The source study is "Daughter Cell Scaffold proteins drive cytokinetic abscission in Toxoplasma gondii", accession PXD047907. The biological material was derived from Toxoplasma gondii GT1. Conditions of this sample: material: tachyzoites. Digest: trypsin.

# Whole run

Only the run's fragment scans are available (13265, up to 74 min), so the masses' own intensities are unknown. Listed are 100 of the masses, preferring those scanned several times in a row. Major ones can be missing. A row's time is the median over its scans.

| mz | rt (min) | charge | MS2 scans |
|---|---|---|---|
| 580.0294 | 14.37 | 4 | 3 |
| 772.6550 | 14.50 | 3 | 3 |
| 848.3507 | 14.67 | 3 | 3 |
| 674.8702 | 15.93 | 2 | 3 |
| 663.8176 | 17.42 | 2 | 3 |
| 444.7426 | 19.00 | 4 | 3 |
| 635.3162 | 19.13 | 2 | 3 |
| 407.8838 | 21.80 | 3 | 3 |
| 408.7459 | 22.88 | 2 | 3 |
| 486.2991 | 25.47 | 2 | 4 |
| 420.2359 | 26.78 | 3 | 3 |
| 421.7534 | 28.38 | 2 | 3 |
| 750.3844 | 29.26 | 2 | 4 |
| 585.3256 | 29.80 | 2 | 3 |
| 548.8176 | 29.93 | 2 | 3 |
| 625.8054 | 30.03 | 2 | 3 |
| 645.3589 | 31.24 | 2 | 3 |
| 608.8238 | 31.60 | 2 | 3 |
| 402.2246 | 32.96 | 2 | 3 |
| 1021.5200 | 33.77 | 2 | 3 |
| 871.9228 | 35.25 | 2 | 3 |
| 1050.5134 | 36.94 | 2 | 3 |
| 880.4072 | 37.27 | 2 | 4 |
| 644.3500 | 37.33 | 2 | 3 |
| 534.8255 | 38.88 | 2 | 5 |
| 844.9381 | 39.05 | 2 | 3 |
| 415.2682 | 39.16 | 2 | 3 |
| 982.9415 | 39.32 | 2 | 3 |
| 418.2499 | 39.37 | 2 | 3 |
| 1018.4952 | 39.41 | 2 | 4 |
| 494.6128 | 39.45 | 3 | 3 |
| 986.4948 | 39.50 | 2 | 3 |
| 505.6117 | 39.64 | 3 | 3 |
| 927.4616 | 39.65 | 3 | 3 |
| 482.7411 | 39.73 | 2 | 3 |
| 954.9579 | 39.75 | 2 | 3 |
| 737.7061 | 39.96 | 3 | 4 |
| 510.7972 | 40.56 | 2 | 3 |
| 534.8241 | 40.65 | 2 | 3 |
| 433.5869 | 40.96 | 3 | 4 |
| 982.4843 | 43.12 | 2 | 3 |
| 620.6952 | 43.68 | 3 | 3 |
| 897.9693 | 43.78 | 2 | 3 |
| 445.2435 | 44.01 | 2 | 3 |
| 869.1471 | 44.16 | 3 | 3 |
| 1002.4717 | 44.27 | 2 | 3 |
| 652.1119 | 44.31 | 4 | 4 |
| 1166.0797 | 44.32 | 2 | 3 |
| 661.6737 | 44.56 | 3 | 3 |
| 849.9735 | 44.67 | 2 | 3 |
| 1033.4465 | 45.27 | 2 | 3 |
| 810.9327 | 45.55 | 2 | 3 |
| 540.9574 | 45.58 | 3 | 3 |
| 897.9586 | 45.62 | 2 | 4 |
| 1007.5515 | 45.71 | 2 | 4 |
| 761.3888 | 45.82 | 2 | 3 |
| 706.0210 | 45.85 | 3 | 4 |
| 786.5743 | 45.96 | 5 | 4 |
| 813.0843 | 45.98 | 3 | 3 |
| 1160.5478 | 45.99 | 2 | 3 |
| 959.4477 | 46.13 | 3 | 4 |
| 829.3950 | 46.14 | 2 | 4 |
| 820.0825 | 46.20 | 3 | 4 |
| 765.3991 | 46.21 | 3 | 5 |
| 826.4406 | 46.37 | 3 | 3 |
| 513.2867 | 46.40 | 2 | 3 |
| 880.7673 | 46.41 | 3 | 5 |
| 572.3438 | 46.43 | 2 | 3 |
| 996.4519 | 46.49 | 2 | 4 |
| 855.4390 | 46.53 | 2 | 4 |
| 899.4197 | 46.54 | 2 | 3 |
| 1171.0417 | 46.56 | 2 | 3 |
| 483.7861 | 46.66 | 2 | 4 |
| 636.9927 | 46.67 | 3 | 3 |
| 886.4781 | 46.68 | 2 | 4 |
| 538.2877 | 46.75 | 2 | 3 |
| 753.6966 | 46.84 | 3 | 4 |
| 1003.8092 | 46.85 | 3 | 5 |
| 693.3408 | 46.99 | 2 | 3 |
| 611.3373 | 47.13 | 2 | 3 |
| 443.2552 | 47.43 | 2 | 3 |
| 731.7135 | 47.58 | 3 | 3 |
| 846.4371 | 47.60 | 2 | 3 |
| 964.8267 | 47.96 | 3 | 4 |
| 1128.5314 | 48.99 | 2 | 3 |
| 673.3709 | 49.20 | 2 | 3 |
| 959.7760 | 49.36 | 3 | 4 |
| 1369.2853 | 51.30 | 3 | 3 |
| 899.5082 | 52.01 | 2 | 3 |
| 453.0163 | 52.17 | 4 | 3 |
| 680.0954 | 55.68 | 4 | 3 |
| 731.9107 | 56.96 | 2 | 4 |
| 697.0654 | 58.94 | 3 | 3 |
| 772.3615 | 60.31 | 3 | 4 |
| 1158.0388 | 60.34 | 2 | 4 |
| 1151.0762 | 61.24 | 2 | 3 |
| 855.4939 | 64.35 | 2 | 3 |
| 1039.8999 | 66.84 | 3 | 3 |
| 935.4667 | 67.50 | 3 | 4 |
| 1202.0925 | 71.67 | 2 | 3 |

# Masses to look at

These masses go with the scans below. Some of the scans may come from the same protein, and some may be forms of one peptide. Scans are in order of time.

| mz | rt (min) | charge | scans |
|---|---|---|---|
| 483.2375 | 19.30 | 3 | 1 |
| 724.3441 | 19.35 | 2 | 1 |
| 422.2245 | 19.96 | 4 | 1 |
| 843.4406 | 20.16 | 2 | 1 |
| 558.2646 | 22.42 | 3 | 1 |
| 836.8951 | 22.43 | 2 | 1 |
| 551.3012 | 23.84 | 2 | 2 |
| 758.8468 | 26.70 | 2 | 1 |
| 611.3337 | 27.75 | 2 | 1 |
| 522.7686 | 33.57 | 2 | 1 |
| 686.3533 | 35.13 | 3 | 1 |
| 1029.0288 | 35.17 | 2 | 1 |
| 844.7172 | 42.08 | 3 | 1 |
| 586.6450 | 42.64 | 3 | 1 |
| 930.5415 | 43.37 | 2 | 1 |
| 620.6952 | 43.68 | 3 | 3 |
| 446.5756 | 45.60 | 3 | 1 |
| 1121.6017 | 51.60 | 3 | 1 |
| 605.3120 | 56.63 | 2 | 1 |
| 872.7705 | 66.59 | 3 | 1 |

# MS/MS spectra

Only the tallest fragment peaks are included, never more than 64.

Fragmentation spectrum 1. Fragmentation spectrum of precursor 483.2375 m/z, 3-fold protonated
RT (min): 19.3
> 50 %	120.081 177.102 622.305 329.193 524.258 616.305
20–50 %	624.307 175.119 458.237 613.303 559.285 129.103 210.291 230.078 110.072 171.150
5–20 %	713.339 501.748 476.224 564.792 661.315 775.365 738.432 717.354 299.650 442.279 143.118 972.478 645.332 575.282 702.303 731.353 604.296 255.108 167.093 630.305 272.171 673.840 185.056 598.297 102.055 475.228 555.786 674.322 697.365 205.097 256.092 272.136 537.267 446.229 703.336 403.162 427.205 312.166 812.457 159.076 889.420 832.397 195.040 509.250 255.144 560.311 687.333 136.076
Peptide candidates:
1) GFDRPGTTGTEGPR (prob. 0.99)
From: Uncharacterized protein (TGGT1_240060, S7W054)
Peak identities:
102.055	imm. E
120.081	imm. F
159.076	int(GT)
175.119	y1
177.102	a2
205.097	b2
255.144	y2-NH3
272.136	int(DR)
272.171	y2
299.650	y6-H2O++
312.166	y3-NH3
329.193	y3
458.237	y4
476.224	b4
555.786	y11-H2O++
559.285	y5
564.792	y11++
598.297	y6-H2O
613.303	y12-H2O++
616.305	y6
622.305	y12++
630.305	b6
687.333	y13-NH3++
713.339	b7-H2O
717.354	y7
731.353	b7
832.397	b8
889.420	b9
972.478	y10
Likely also present: DNAFNLNHPHDR/3 at m/z 483.89, with b2 230.078, y3 427.205, y4 524.258, y5 661.315, y6 775.365

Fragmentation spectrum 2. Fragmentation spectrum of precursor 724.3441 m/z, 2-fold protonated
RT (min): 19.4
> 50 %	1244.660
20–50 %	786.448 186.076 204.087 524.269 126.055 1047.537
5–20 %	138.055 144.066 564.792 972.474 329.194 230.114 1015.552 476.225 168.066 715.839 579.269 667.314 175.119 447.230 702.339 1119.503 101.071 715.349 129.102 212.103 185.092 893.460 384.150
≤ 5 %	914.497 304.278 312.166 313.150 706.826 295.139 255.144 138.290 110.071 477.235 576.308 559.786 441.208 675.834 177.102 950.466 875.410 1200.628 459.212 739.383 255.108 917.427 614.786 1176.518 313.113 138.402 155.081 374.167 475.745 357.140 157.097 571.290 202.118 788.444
The same neutral mass as scan 1, in a different charge state and at about the same time. Shared peaks include that scan's b4, y1, y3, y10 and y11++.
Peptide candidates:
1) GFDRPGTTGTEGPR (prob. 0.90)
From: Uncharacterized protein (TGGT1_240060, S7W054)
Peak identities:
175.119	y1
177.102	a2
255.144	y2-NH3
312.166	y3-NH3
329.194	y3
441.208	y4-NH3
476.225	b4
564.792	y11++
715.349	precursor-H2O++
715.839	precursor-NH3++
875.410	y9
972.474	y10
1119.503	b11
1176.518	b12

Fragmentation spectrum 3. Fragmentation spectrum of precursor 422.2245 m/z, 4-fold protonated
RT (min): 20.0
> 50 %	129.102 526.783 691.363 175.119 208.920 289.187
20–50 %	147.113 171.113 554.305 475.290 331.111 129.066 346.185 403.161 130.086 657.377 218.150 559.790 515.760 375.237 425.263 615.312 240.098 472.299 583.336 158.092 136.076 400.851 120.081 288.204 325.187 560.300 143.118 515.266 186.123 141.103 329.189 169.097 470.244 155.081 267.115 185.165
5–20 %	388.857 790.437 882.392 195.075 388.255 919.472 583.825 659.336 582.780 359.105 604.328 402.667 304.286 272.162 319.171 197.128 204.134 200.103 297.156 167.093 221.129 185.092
Peptide candidates:
1) VATPAQAQEVHEHIR (prob. 0.99)
From: Triosephosphate isomerase (TGGT1_225930, A0A125YV67)
Peak identities:
143.118	a2
158.092	y1-NH3
171.113	b2
175.119	y1
272.162	b3
288.204	y2
297.156	int(PAQ)
346.185	y5++
425.263	y3
515.266	y8-H2O++
515.760	y8-NH3++
554.305	y4
559.790	y9++
615.312	y10-NH3++
659.336	y11++
691.363	y5
790.437	y6
919.472	y7

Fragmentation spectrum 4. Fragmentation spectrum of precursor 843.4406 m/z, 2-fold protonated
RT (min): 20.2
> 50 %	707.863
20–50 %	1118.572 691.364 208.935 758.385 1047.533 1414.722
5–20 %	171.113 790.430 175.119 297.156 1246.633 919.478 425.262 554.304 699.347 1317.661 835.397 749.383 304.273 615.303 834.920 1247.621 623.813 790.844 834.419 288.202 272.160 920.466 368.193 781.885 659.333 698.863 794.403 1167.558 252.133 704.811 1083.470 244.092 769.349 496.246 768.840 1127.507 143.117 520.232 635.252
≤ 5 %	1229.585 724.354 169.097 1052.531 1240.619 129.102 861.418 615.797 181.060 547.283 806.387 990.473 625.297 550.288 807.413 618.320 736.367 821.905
Same neutral mass as scan 3, in a different charge state and at about the same time. Shared peaks include that scan's y1, y2, y3, y4, y5, y6, y7 and y11++.
Peptide candidates:
1) VATPAQAQEVHEHIR (prob. 0.99)
From: Triosephosphate isomerase (TGGT1_225930, A0A125YV67)
Peak identities:
143.117	a2
169.097	int(PA)
171.113	b2
175.119	y1
272.160	b3
288.202	y2
297.156	int(PAQ)
368.193	int(PAQA)
425.262	y3
554.304	y4
615.303	y10-NH3++
623.813	y10++
625.297	int(PAQAQE)
659.333	y11++
691.364	y5
698.863	y12-H2O++
699.347	y12-NH3++
707.863	y12++
749.383	b8-H2O
758.385	y13++
790.430	y6
834.920	precursor-NH3++
919.478	y7
1047.533	y8
1118.572	y9
1229.585	y10-NH3
1246.633	y10
1317.661	y11
1414.722	y12

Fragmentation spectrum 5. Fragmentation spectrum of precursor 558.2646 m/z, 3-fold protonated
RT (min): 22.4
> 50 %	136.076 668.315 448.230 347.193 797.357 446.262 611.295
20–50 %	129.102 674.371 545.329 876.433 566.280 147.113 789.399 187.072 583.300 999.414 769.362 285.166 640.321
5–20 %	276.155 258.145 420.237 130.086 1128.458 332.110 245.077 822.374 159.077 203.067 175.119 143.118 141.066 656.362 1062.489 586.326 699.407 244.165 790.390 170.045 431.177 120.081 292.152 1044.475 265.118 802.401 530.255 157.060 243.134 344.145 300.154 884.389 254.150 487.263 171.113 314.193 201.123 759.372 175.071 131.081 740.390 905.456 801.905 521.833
Peptide candidates:
1) RQYYGESDEVVAEK (prob. 0.99)
From: Triosephosphate isomerase (TGGT1_225930, A0A125YV67)
Peak identities:
129.102	y1-H2O
130.086	y1-NH3
136.076	imm. Y
143.118	int(VA-CO)
147.113	y1
159.077	int(GE-CO)
171.113	int(VA)
175.071	int(SD-CO)
187.072	int(GE)
203.067	int(SD)
245.077	int(DE)
258.145	y2-H2O
276.155	y2
285.166	b2
300.154	int(VAE)
332.110	int(ESD)
344.145	int(DEV)
347.193	y3
420.237	a3
431.177	int(SDEV)
446.262	y4
448.230	b3
545.329	y5
583.300	a4
611.295	b4
640.321	a5
656.362	y6-H2O
668.315	b5
674.371	y6
769.362	a6
789.399	y7
797.357	b6
876.433	y8
884.389	b7
999.414	b8
1044.475	y10-H2O
1062.489	y10
1128.458	b9

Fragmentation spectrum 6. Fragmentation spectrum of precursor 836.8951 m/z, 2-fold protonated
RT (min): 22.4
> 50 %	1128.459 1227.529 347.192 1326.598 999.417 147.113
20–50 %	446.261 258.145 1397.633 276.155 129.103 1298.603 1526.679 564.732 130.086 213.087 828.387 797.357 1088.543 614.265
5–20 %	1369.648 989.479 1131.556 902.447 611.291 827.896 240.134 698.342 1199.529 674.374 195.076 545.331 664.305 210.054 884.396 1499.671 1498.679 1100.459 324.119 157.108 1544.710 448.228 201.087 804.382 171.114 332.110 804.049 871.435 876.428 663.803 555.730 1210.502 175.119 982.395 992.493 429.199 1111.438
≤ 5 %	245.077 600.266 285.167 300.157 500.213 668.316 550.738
Same neutral mass as scan 5, at another charge and at about the same time. Recurring here: scan 5's b9, y1, y2, y3, y4, y5, y6 and y8.
Peptide candidates:
1) RQYYGESDEVVAEK (prob. 0.99)
From: Triosephosphate isomerase (TGGT1_225930, A0A125YV67)
Peak identities:
129.103	y1-H2O
130.086	y1-NH3
147.113	y1
171.114	int(VA)
201.087	int(AE)
245.077	int(DE)
258.145	y2-H2O
276.155	y2
285.167	b2
300.157	int(VAE)
332.110	int(ESD)
347.192	y3
446.261	y4
448.228	b3
500.213	b8++
545.331	y5
555.730	b9-H2O++
564.732	b9++
611.291	b4
614.265	b10++
663.803	b11++
668.316	b5
674.374	y6
797.357	b6
827.896	precursor-H2O++
828.387	precursor-NH3++
876.428	y8
884.396	b7
982.395	b8-NH3
999.417	b8
1100.459	a9
1111.438	b9-NH3
1128.459	b9
1199.529	a10
1210.502	b10-NH3
1227.529	b10
1298.603	a11
1326.598	b11
1397.633	b12
1498.679	y13-H2O
1499.671	y13-H2O 13C
1526.679	b13

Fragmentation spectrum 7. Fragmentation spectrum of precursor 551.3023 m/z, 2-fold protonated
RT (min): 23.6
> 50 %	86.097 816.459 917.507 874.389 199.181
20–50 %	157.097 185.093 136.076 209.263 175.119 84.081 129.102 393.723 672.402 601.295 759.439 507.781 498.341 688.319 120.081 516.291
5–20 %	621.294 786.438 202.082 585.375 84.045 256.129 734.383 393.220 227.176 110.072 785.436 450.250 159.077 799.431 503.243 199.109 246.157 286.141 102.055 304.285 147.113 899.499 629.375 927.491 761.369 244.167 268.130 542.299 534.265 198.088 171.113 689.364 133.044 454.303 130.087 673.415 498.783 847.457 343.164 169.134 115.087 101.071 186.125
Peptide candidates:
1) SPTGSSSPLLR (prob. 0.99)
From: Uncharacterized protein (TGGT1_240060, S7W054)
Peak identities:
86.097	imm. L/I
157.097	a2
159.077	int(TG)
171.113	int(PT-CO)
175.119	y1
185.093	b2
199.109	int(PT)
199.181	int(LL-CO)
227.176	int(LL)
256.129	int(PTG)
268.130	b3-H2O
286.141	b3
343.164	b4
450.250	y9-H2O++
498.341	y4
498.783	y10-H2O++
507.781	y10++
542.299	precursor-H2O++
585.375	y5
672.402	y6
759.439	y7
799.431	y8-NH3
816.459	y8
899.499	y9-H2O
917.507	y9

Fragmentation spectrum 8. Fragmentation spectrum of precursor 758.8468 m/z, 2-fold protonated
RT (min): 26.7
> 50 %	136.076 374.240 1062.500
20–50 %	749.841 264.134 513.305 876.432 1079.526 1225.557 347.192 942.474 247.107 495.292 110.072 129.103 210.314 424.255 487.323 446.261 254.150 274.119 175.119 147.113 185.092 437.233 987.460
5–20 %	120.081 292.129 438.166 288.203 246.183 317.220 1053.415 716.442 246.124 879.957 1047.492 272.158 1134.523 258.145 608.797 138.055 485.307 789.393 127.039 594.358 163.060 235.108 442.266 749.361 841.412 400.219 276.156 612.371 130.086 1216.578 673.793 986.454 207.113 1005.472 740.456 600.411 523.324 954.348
Relative to scan 5, the neutral mass is about 156.09 Da lighter. Shared peaks include that scan's y1, y2, y3, y4, y7, y8 and y10. Moved by the same mass: scan 5's b3 to 292.129 (b2 here).
Peptide candidates:
1) QYYGESDEVVAEK (prob. 0.99)
From: Triosephosphate isomerase (TGGT1_225930, A0A125YV67)
Peak identities:
129.103	y1-H2O
130.086	y1-NH3
136.076	imm. Y
147.113	y1
258.145	y2-H2O
264.134	a2
274.119	b2-H2O
276.156	y2
292.129	b2
347.192	y3
438.166	b3-NH3
446.261	y4
749.841	precursor-H2O++
789.393	y7
876.432	y8
954.348	b8-H2O
987.460	y9-H2O
1005.472	y9
1053.415	b9-H2O
1062.500	y10
1225.557	y11

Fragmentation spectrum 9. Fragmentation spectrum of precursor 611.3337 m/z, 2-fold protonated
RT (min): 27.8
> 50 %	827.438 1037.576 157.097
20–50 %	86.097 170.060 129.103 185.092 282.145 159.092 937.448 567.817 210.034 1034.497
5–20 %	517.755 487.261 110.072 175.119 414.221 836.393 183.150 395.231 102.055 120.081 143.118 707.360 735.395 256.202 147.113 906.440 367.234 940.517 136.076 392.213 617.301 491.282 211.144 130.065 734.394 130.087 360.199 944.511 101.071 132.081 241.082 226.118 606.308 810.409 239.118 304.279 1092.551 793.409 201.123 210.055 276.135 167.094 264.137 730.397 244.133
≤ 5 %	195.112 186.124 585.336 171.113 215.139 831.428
Peptide candidates:
1) SPPLPLQEQGR (prob. 0.99)
From: Uncharacterized protein (TGGT1_240060, S7W054)
Peak identities:
86.097	imm. L/I
101.071	imm. Q
102.055	imm. E
157.097	a2
175.119	y1
183.150	int(PL-CO)
185.092	b2
195.112	int(PP)
211.144	int(PL)
264.137	b3-H2O
282.145	b3
360.199	y3
367.234	a4
395.231	b4
414.221	y7++
567.817	y10++
617.301	y5
810.409	y7-NH3
827.438	y7
940.517	y8
1037.576	y9

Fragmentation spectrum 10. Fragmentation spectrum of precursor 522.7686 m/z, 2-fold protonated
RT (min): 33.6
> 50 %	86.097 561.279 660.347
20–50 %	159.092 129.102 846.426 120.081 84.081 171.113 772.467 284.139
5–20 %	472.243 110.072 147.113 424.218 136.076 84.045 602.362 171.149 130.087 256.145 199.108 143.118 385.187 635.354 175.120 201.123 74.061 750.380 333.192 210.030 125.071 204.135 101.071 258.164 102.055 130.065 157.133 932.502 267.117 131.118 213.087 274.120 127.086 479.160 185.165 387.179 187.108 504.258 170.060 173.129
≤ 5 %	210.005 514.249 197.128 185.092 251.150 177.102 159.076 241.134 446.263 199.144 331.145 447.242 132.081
Peptide candidates:
1) TPWVGGNWK (prob. 0.99)
From: Triosephosphate isomerase (TGGT1_225930, A0A125YV67)
Peak identities:
74.061	a1
84.081	imm. K-NH3
129.102	y1-H2O
130.087	y1-NH3
147.113	y1
159.092	imm. W
171.113	a2
199.108	b2
333.192	y2
385.187	b3
472.243	y8++
504.258	y4
514.249	precursor-NH3++
561.279	y5
660.347	y6
846.426	y7

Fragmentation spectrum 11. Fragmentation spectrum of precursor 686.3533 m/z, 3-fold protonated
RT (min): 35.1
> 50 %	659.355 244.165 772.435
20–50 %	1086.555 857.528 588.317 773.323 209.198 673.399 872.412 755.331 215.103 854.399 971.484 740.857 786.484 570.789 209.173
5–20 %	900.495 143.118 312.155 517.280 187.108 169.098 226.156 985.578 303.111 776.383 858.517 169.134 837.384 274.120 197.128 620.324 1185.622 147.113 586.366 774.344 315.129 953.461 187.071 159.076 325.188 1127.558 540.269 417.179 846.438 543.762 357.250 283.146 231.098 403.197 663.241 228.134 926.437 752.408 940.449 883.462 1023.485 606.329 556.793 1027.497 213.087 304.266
Peptide candidates:
1) EANKTNDVVDAQLAAC[+57.0215]LPK (prob. 0.99)
From: Triosephosphate isomerase (TGGT1_225930, A0A125YV67)
Peak identities:
147.113	y1
159.076	int(DA-CO)
187.071	int(DA)
187.108	int(DV-CO)
215.103	int(DV)
226.156	y2-H2O
244.165	y2
274.120	int(C[+57.0215]L)
303.111	int(AAC[+57.0215])
315.129	b3
357.250	y3
517.280	y4
543.762	b10++
588.317	y5
659.355	y6
755.331	b7-H2O
772.435	y7
854.399	b8-H2O
872.412	b8
883.462	y8-NH3
900.495	y8
953.461	b9-H2O
971.484	b9
1086.555	y10
1185.622	y11

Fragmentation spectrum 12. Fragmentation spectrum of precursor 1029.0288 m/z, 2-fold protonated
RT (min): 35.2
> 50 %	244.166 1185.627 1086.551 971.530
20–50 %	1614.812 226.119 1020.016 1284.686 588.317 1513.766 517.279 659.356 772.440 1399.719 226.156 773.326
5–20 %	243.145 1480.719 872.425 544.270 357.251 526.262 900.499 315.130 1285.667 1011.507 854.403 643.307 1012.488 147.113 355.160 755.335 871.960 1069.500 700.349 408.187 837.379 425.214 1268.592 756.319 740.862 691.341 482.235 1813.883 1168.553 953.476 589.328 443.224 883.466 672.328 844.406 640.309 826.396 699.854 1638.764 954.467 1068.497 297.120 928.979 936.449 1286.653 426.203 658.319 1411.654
The same neutral mass as scan 11, at another charge and at about the same time. The peaks in common include scan 11's y3, y4, y5, y6, y7, y8, y10 and y11.
Peptide candidates:
1) EANKTNDVVDAQLAAC[+57.0215]LPK (prob. 0.99)
From: Triosephosphate isomerase (TGGT1_225930, A0A125YV67)
Peak identities:
147.113	y1
226.156	y2-H2O
243.145	int(NK)
244.166	y2
297.120	b3-H2O
315.130	b3
357.251	y3
425.214	b4-H2O
426.203	b4-NH3
443.224	b4
517.279	y4
526.262	b5-H2O
544.270	b5
588.317	y5
640.309	b6-H2O
643.307	b12++
658.319	b6
659.356	y6
691.341	b13-NH3++
699.854	b13++
755.335	b7-H2O
756.319	b7-NH3
772.440	y7
854.403	b8-H2O
871.960	y16++
872.425	b8
883.466	y8-NH3
900.499	y8
928.979	y17++
953.476	b9-H2O
954.467	b9-NH3
971.530	y9
1020.016	precursor-H2O++
1068.497	b10-H2O
1086.551	y10
1185.627	y11
1268.592	b12-NH3
1284.686	y12
1399.719	y13
1513.766	y14
1614.812	y15
1813.883	b17

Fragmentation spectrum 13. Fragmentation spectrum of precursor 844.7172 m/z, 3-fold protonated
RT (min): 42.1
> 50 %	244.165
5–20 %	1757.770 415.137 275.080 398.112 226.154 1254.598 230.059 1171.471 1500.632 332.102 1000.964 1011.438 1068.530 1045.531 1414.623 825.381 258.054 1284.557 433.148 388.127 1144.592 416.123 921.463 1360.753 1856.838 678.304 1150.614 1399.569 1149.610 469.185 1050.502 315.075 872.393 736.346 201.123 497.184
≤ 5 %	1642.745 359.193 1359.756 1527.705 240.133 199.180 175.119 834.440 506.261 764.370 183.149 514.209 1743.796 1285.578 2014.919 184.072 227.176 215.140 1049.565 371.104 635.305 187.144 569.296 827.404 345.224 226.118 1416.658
Peptide candidates:
1) C[+57.0215]NGTVGSITDLC[+57.0215]GEFGKTEFDPK (prob. 0.99)
From: Triosephosphate isomerase (TGGT1_225930, A0A125YV67)
Peak identities:
187.144	int(IT-CO)
201.123	int(TV)
215.140	int(IT)
226.154	y2-H2O
244.165	y2
258.054	b2-NH3
275.080	b2
315.075	b3-NH3
332.102	b3
359.193	y3
415.137	b4-H2O
416.123	b4-NH3
433.148	b4
506.261	y4
514.209	b5-H2O
635.305	y5
736.346	y6
764.370	y13++
872.393	y15++
921.463	y8
1000.964	y18++
1050.502	y19++
1068.530	y9
1254.598	y11
1414.623	y12
1527.705	y13
1642.745	y14
1743.796	y15
1856.838	y16

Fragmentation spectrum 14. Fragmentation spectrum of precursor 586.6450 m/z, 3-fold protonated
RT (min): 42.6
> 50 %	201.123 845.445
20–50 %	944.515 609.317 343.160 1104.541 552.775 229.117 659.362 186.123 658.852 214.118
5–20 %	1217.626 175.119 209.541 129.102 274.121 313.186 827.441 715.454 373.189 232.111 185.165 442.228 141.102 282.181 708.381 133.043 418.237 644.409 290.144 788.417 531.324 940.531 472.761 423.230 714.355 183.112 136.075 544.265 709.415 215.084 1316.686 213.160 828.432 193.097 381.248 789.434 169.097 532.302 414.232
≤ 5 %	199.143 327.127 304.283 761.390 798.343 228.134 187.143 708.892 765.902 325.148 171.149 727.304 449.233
Peptide candidates:
1) DLNVVLC[+57.0215]VGEQLKDR (prob. 0.99)
From: Triosephosphate isomerase (TGGT1_225930, A0A125YV67)
Peak identities:
133.043	imm. C(cam)
171.149	int(VV-CO)
175.119	y1
185.165	int(VL-CO)
186.123	int(NV-CO)
199.143	int(VV)
201.123	a2
213.160	int(VL)
214.118	int(NV)
228.134	int(LN)
229.117	b2
274.121	int(LC[+57.0215])
290.144	y2
313.186	int(NVV)
325.148	b3-H2O
343.160	b3
373.189	int(VLC[+57.0215])
414.232	a4
418.237	y3
423.230	y7++
442.228	b4
472.761	y8++
531.324	y4
544.265	y9-NH3++
552.775	y9++
609.317	y10++
658.852	y11++
708.381	y12++
788.417	y6
827.441	y7-H2O
845.445	y7
944.515	y8
1104.541	y9
1217.626	y10
1316.686	y11

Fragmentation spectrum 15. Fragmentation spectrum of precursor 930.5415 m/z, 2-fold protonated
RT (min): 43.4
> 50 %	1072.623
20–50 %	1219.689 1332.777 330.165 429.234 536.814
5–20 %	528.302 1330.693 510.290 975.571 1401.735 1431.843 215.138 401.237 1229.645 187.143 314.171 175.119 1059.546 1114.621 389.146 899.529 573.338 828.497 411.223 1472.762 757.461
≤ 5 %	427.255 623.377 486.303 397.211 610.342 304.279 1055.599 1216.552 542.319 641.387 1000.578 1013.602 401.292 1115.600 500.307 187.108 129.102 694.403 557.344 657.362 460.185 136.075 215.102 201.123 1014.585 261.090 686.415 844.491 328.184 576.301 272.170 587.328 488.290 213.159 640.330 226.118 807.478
Peptide candidates:
1) TIDVVIFPPALHAPLTR (prob. 0.99)
From: Triosephosphate isomerase (TGGT1_225930, A0A125YV67)
Peak identities:
175.119	y1
187.108	int(DV-CO)
187.143	a2
213.159	int(VI)
215.102	int(DV)
215.138	b2
314.171	int(DVV)
328.184	int(IDV)
330.165	b3
401.237	a4
411.223	b4-H2O
427.255	int(IDVV)
429.234	b4
486.303	y4
488.290	y9++
500.307	a5
510.290	b5-H2O
528.302	b5
536.814	y10++
557.344	y5
587.328	int(PPALHA)
610.342	y11++
623.377	b6-H2O
641.387	b6
694.403	y6
807.478	y7
975.571	y9
1055.599	y10-NH3
1072.623	y10
1219.689	y11
1332.777	y12
1431.843	y13
Likely also present: MEQAATDNTAAALGDLLR/2 at m/z 930.95, with b2 261.090, b3 389.146, b4 460.185, y5 573.338, y6 686.415, y8 828.497, y9 899.529, y10 1000.578, y11 1114.621, y12 1229.645, y13 1330.693, y14 1401.735, y15 1472.762

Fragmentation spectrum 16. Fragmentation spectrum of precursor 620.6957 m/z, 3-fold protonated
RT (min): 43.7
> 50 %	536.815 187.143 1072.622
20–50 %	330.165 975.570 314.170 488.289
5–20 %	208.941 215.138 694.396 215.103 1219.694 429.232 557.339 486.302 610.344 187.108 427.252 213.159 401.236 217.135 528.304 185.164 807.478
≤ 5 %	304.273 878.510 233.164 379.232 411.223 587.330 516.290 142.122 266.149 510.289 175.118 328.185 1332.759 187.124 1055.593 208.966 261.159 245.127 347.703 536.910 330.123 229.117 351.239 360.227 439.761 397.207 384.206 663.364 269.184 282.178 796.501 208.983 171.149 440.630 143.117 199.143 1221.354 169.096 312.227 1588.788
Same neutral mass as scan 15, at another charge and at about the same time. Recurring here: that scan's y6, y7, y9, y9++, y10, y10++, y11 and y11++.
Peptide candidates:
1) TIDVVIFPPALHAPLTR (prob. 0.99)
From: Triosephosphate isomerase (TGGT1_225930, A0A125YV67)
Peak identities:
169.096	int(PA)
171.149	int(VV-CO)
175.118	y1
185.164	int(VI-CO)
187.108	int(DV-CO)
187.143	a2
199.143	int(VV)
213.159	int(VI)
215.103	int(DV)
215.138	b2
217.135	int(FP-CO)
229.117	int(ID)
233.164	int(IF-CO)
245.127	int(FP)
261.159	int(IF)
266.149	int(PPA)
282.178	int(PAL)
312.227	int(VVI)
314.170	int(DVV)
328.185	int(IDV)
330.165	b3
347.703	y6++
360.227	int(VIF)
379.232	int(PPAL)
401.236	a4
411.223	b4-H2O
427.252	int(IDVV)
429.232	b4
439.761	y8++
486.302	y4
488.289	y9++
510.289	b5-H2O
516.290	int(PPALH)
528.304	b5
536.815	y10++
557.339	y5
587.330	int(PPALHA)
610.344	y11++
694.396	y6
807.478	y7
878.510	y8
975.570	y9
1055.593	y10-NH3
1072.622	y10
1219.694	y11

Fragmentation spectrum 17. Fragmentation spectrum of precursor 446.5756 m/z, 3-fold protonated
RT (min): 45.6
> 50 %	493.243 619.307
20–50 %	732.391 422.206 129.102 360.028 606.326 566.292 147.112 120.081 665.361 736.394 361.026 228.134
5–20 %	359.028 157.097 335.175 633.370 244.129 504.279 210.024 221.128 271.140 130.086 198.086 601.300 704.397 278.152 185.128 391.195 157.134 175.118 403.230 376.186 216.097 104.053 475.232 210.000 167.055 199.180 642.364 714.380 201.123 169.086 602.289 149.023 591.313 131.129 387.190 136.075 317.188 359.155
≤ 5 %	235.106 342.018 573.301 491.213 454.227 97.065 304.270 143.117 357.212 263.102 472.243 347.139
Peptide candidates:
1) KDFLDIIASGMK (prob. 0.99)
From: Triosephosphate isomerase (TGGT1_225930, A0A125YV67)
Peak identities:
104.053	imm. M
120.081	imm. F
129.102	y1-H2O
130.086	y1-NH3
147.112	y1
157.134	int(IA-CO)
185.128	int(IA)
198.086	int(ASG-H2O)
216.097	int(ASG)
235.106	int(DF-CO)
244.129	b2
263.102	int(DF)
278.152	y2
335.175	y3
347.139	int(ASGM)
376.186	int(DFL)
391.195	b3
422.206	y4
475.232	y5-H2O
491.213	int(DFLD)
493.243	y5
504.279	b4
591.313	a5
601.300	b5-H2O
606.326	y6
619.307	b5
704.397	a6
714.380	b6-H2O
732.391	b6

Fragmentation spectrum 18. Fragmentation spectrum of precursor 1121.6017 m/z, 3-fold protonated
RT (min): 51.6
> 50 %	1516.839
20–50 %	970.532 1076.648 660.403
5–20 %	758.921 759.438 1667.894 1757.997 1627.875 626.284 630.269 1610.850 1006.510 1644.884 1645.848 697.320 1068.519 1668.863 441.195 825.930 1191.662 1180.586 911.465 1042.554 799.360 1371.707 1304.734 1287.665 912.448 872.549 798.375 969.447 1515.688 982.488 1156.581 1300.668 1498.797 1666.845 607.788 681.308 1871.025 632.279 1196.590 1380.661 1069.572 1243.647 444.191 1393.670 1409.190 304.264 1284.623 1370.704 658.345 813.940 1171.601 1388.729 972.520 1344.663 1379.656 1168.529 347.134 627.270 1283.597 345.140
Peptide candidates:
1) IVYGGSVNASNSTELILQPDLDGFLVGGASLKK (prob. 0.90)
From: Triosephosphate isomerase (TGGT1_225930, A0A125YV67)
Peak identities:
441.195	int(PDLD)
658.345	b7-H2O
660.403	y7
758.921	y15++
813.940	y16-H2O++
872.549	y9
1076.648	y11
1191.662	y12
1304.734	y13
1379.656	b14
1380.661	b14 13C
1498.797	y15-H2O
1516.839	y15
1627.875	y16-NH3
1644.884	y16
1757.997	y17

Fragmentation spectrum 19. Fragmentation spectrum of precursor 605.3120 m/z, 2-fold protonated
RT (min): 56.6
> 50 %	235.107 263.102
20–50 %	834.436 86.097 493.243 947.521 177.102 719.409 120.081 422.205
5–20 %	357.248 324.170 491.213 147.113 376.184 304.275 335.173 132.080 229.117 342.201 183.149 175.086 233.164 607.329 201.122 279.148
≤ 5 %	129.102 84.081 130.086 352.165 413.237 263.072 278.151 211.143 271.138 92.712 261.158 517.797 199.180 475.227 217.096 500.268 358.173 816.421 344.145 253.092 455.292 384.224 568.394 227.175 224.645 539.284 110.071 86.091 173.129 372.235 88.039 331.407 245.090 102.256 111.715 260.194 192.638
Relative to scan 17, the neutral mass is about 128.10 Da lighter. Shared peaks include that scan's y1, y2, y3, y4 and y5. Moved by the same mass: scan 17's b3 to 263.102 (b2 here), b4 to 376.184 (b3 here), b5 to 491.213 (b4 here).
Peptide candidates:
1) DFLDIIASGMK (prob. 0.99)
From: Triosephosphate isomerase (TGGT1_225930, A0A125YV67)
Peak identities:
84.081	imm. K-NH3
86.097	imm. L/I
88.039	a1
120.081	imm. F
129.102	y1-H2O
130.086	y1-NH3
147.113	y1
199.180	int(II-CO)
201.122	int(LD-CO)
227.175	int(II)
229.117	int(LD)
233.164	int(FL-CO)
235.107	a2
245.090	b2-H2O
261.158	int(FL)
263.102	b2
278.151	y2
335.173	y3
342.201	int(LDI)
358.173	b3-H2O
376.184	b3
413.237	int(DIIA)
422.205	y4
475.227	y5-H2O
491.213	b4
493.243	y5
539.284	y10-NH3++
719.409	y7
816.421	y8-H2O
834.436	y8
947.521	y9

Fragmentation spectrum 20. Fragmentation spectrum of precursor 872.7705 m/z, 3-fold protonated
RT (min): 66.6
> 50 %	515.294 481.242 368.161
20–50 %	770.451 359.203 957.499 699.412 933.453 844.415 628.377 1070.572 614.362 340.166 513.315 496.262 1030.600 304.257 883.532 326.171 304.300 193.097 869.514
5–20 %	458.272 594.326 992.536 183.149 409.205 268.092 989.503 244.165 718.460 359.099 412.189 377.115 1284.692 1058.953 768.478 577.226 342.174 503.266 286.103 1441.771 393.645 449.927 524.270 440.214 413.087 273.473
Peptide candidates:
1) DTC[+57.0215]LSGPPLFSPANEFLAALGVPSR (prob. 0.90)
From: Uncharacterized protein (TGGT1_265400, S7UI23)
Peak identities:
342.174	y3-NH3
359.099	b3-H2O
359.203	y3
377.115	b3
458.272	y4
515.294	y5
577.226	b5
628.377	y6
699.412	y7
770.451	y8
883.532	y9
1030.600	y10
1441.771	y14

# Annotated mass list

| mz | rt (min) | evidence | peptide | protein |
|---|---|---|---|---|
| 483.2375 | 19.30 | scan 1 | GFDRPGTTGTEGPR | Uncharacterized protein (S7W054) |
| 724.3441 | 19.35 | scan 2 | GFDRPGTTGTEGPR | Uncharacterized protein (S7W054) |
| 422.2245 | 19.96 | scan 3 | VATPAQAQEVHEHIR | Triosephosphate isomerase (A0A125YV67) |
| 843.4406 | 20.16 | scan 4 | VATPAQAQEVHEHIR | Triosephosphate isomerase (A0A125YV67) |
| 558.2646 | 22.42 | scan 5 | RQYYGESDEVVAEK | Triosephosphate isomerase (A0A125YV67) |
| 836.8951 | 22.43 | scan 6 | RQYYGESDEVVAEK | Triosephosphate isomerase (A0A125YV67) |
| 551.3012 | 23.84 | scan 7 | SPTGSSSPLLR | Uncharacterized protein (S7W054) |
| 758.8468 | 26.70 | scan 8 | QYYGESDEVVAEK | Triosephosphate isomerase (A0A125YV67) |
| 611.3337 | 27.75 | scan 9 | SPPLPLQEQGR | Uncharacterized protein (S7W054) |
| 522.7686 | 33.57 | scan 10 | TPWVGGNWK | Triosephosphate isomerase (A0A125YV67) |
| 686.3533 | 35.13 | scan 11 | EANKTNDVVDAQLAAC[+57.0215]LPK | Triosephosphate isomerase (A0A125YV67) |
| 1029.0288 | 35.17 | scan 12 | EANKTNDVVDAQLAAC[+57.0215]LPK | Triosephosphate isomerase (A0A125YV67) |
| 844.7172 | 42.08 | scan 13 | C[+57.0215]NGTVGSITDLC[+57.0215]GEFGKTEFDPK | Triosephosphate isomerase (A0A125YV67) |
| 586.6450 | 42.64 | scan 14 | DLNVVLC[+57.0215]VGEQLKDR | Triosephosphate isomerase (A0A125YV67) |
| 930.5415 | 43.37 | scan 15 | TIDVVIFPPALHAPLTR | Triosephosphate isomerase (A0A125YV67) |
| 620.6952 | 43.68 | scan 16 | TIDVVIFPPALHAPLTR | Triosephosphate isomerase (A0A125YV67) |
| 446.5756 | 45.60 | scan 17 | KDFLDIIASGMK | Triosephosphate isomerase (A0A125YV67) |
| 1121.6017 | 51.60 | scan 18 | IVYGGSVNASNSTELILQPDLDGFLVGGASLKK | Triosephosphate isomerase (A0A125YV67) |
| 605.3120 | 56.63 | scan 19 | DFLDIIASGMK | Triosephosphate isomerase (A0A125YV67) |
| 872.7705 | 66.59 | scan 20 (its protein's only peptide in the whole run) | DTC[+57.0215]LSGPPLFSPANEFLAALGVPSR | Uncharacterized protein (S7UI23) (rests on one peptide) |

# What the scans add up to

- Scans 1, 2, 7 and 9: 3 peptides of Uncharacterized protein (TGGT1_240060, S7W054). These scans cover residues 210-220, 247-257 and 319-332 of its 844 residues.
- Scans 3, 4, 5, 6, 8, 10, 11, 12, 13, 14, 15, 16, 17, 18 and 19: 11 peptides of Triosephosphate isomerase (TGGT1_225930, A0A125YV67). These scans cover residues 4-52, 99-112, 121-154, 176-190 and 207-250 of its 253 residues.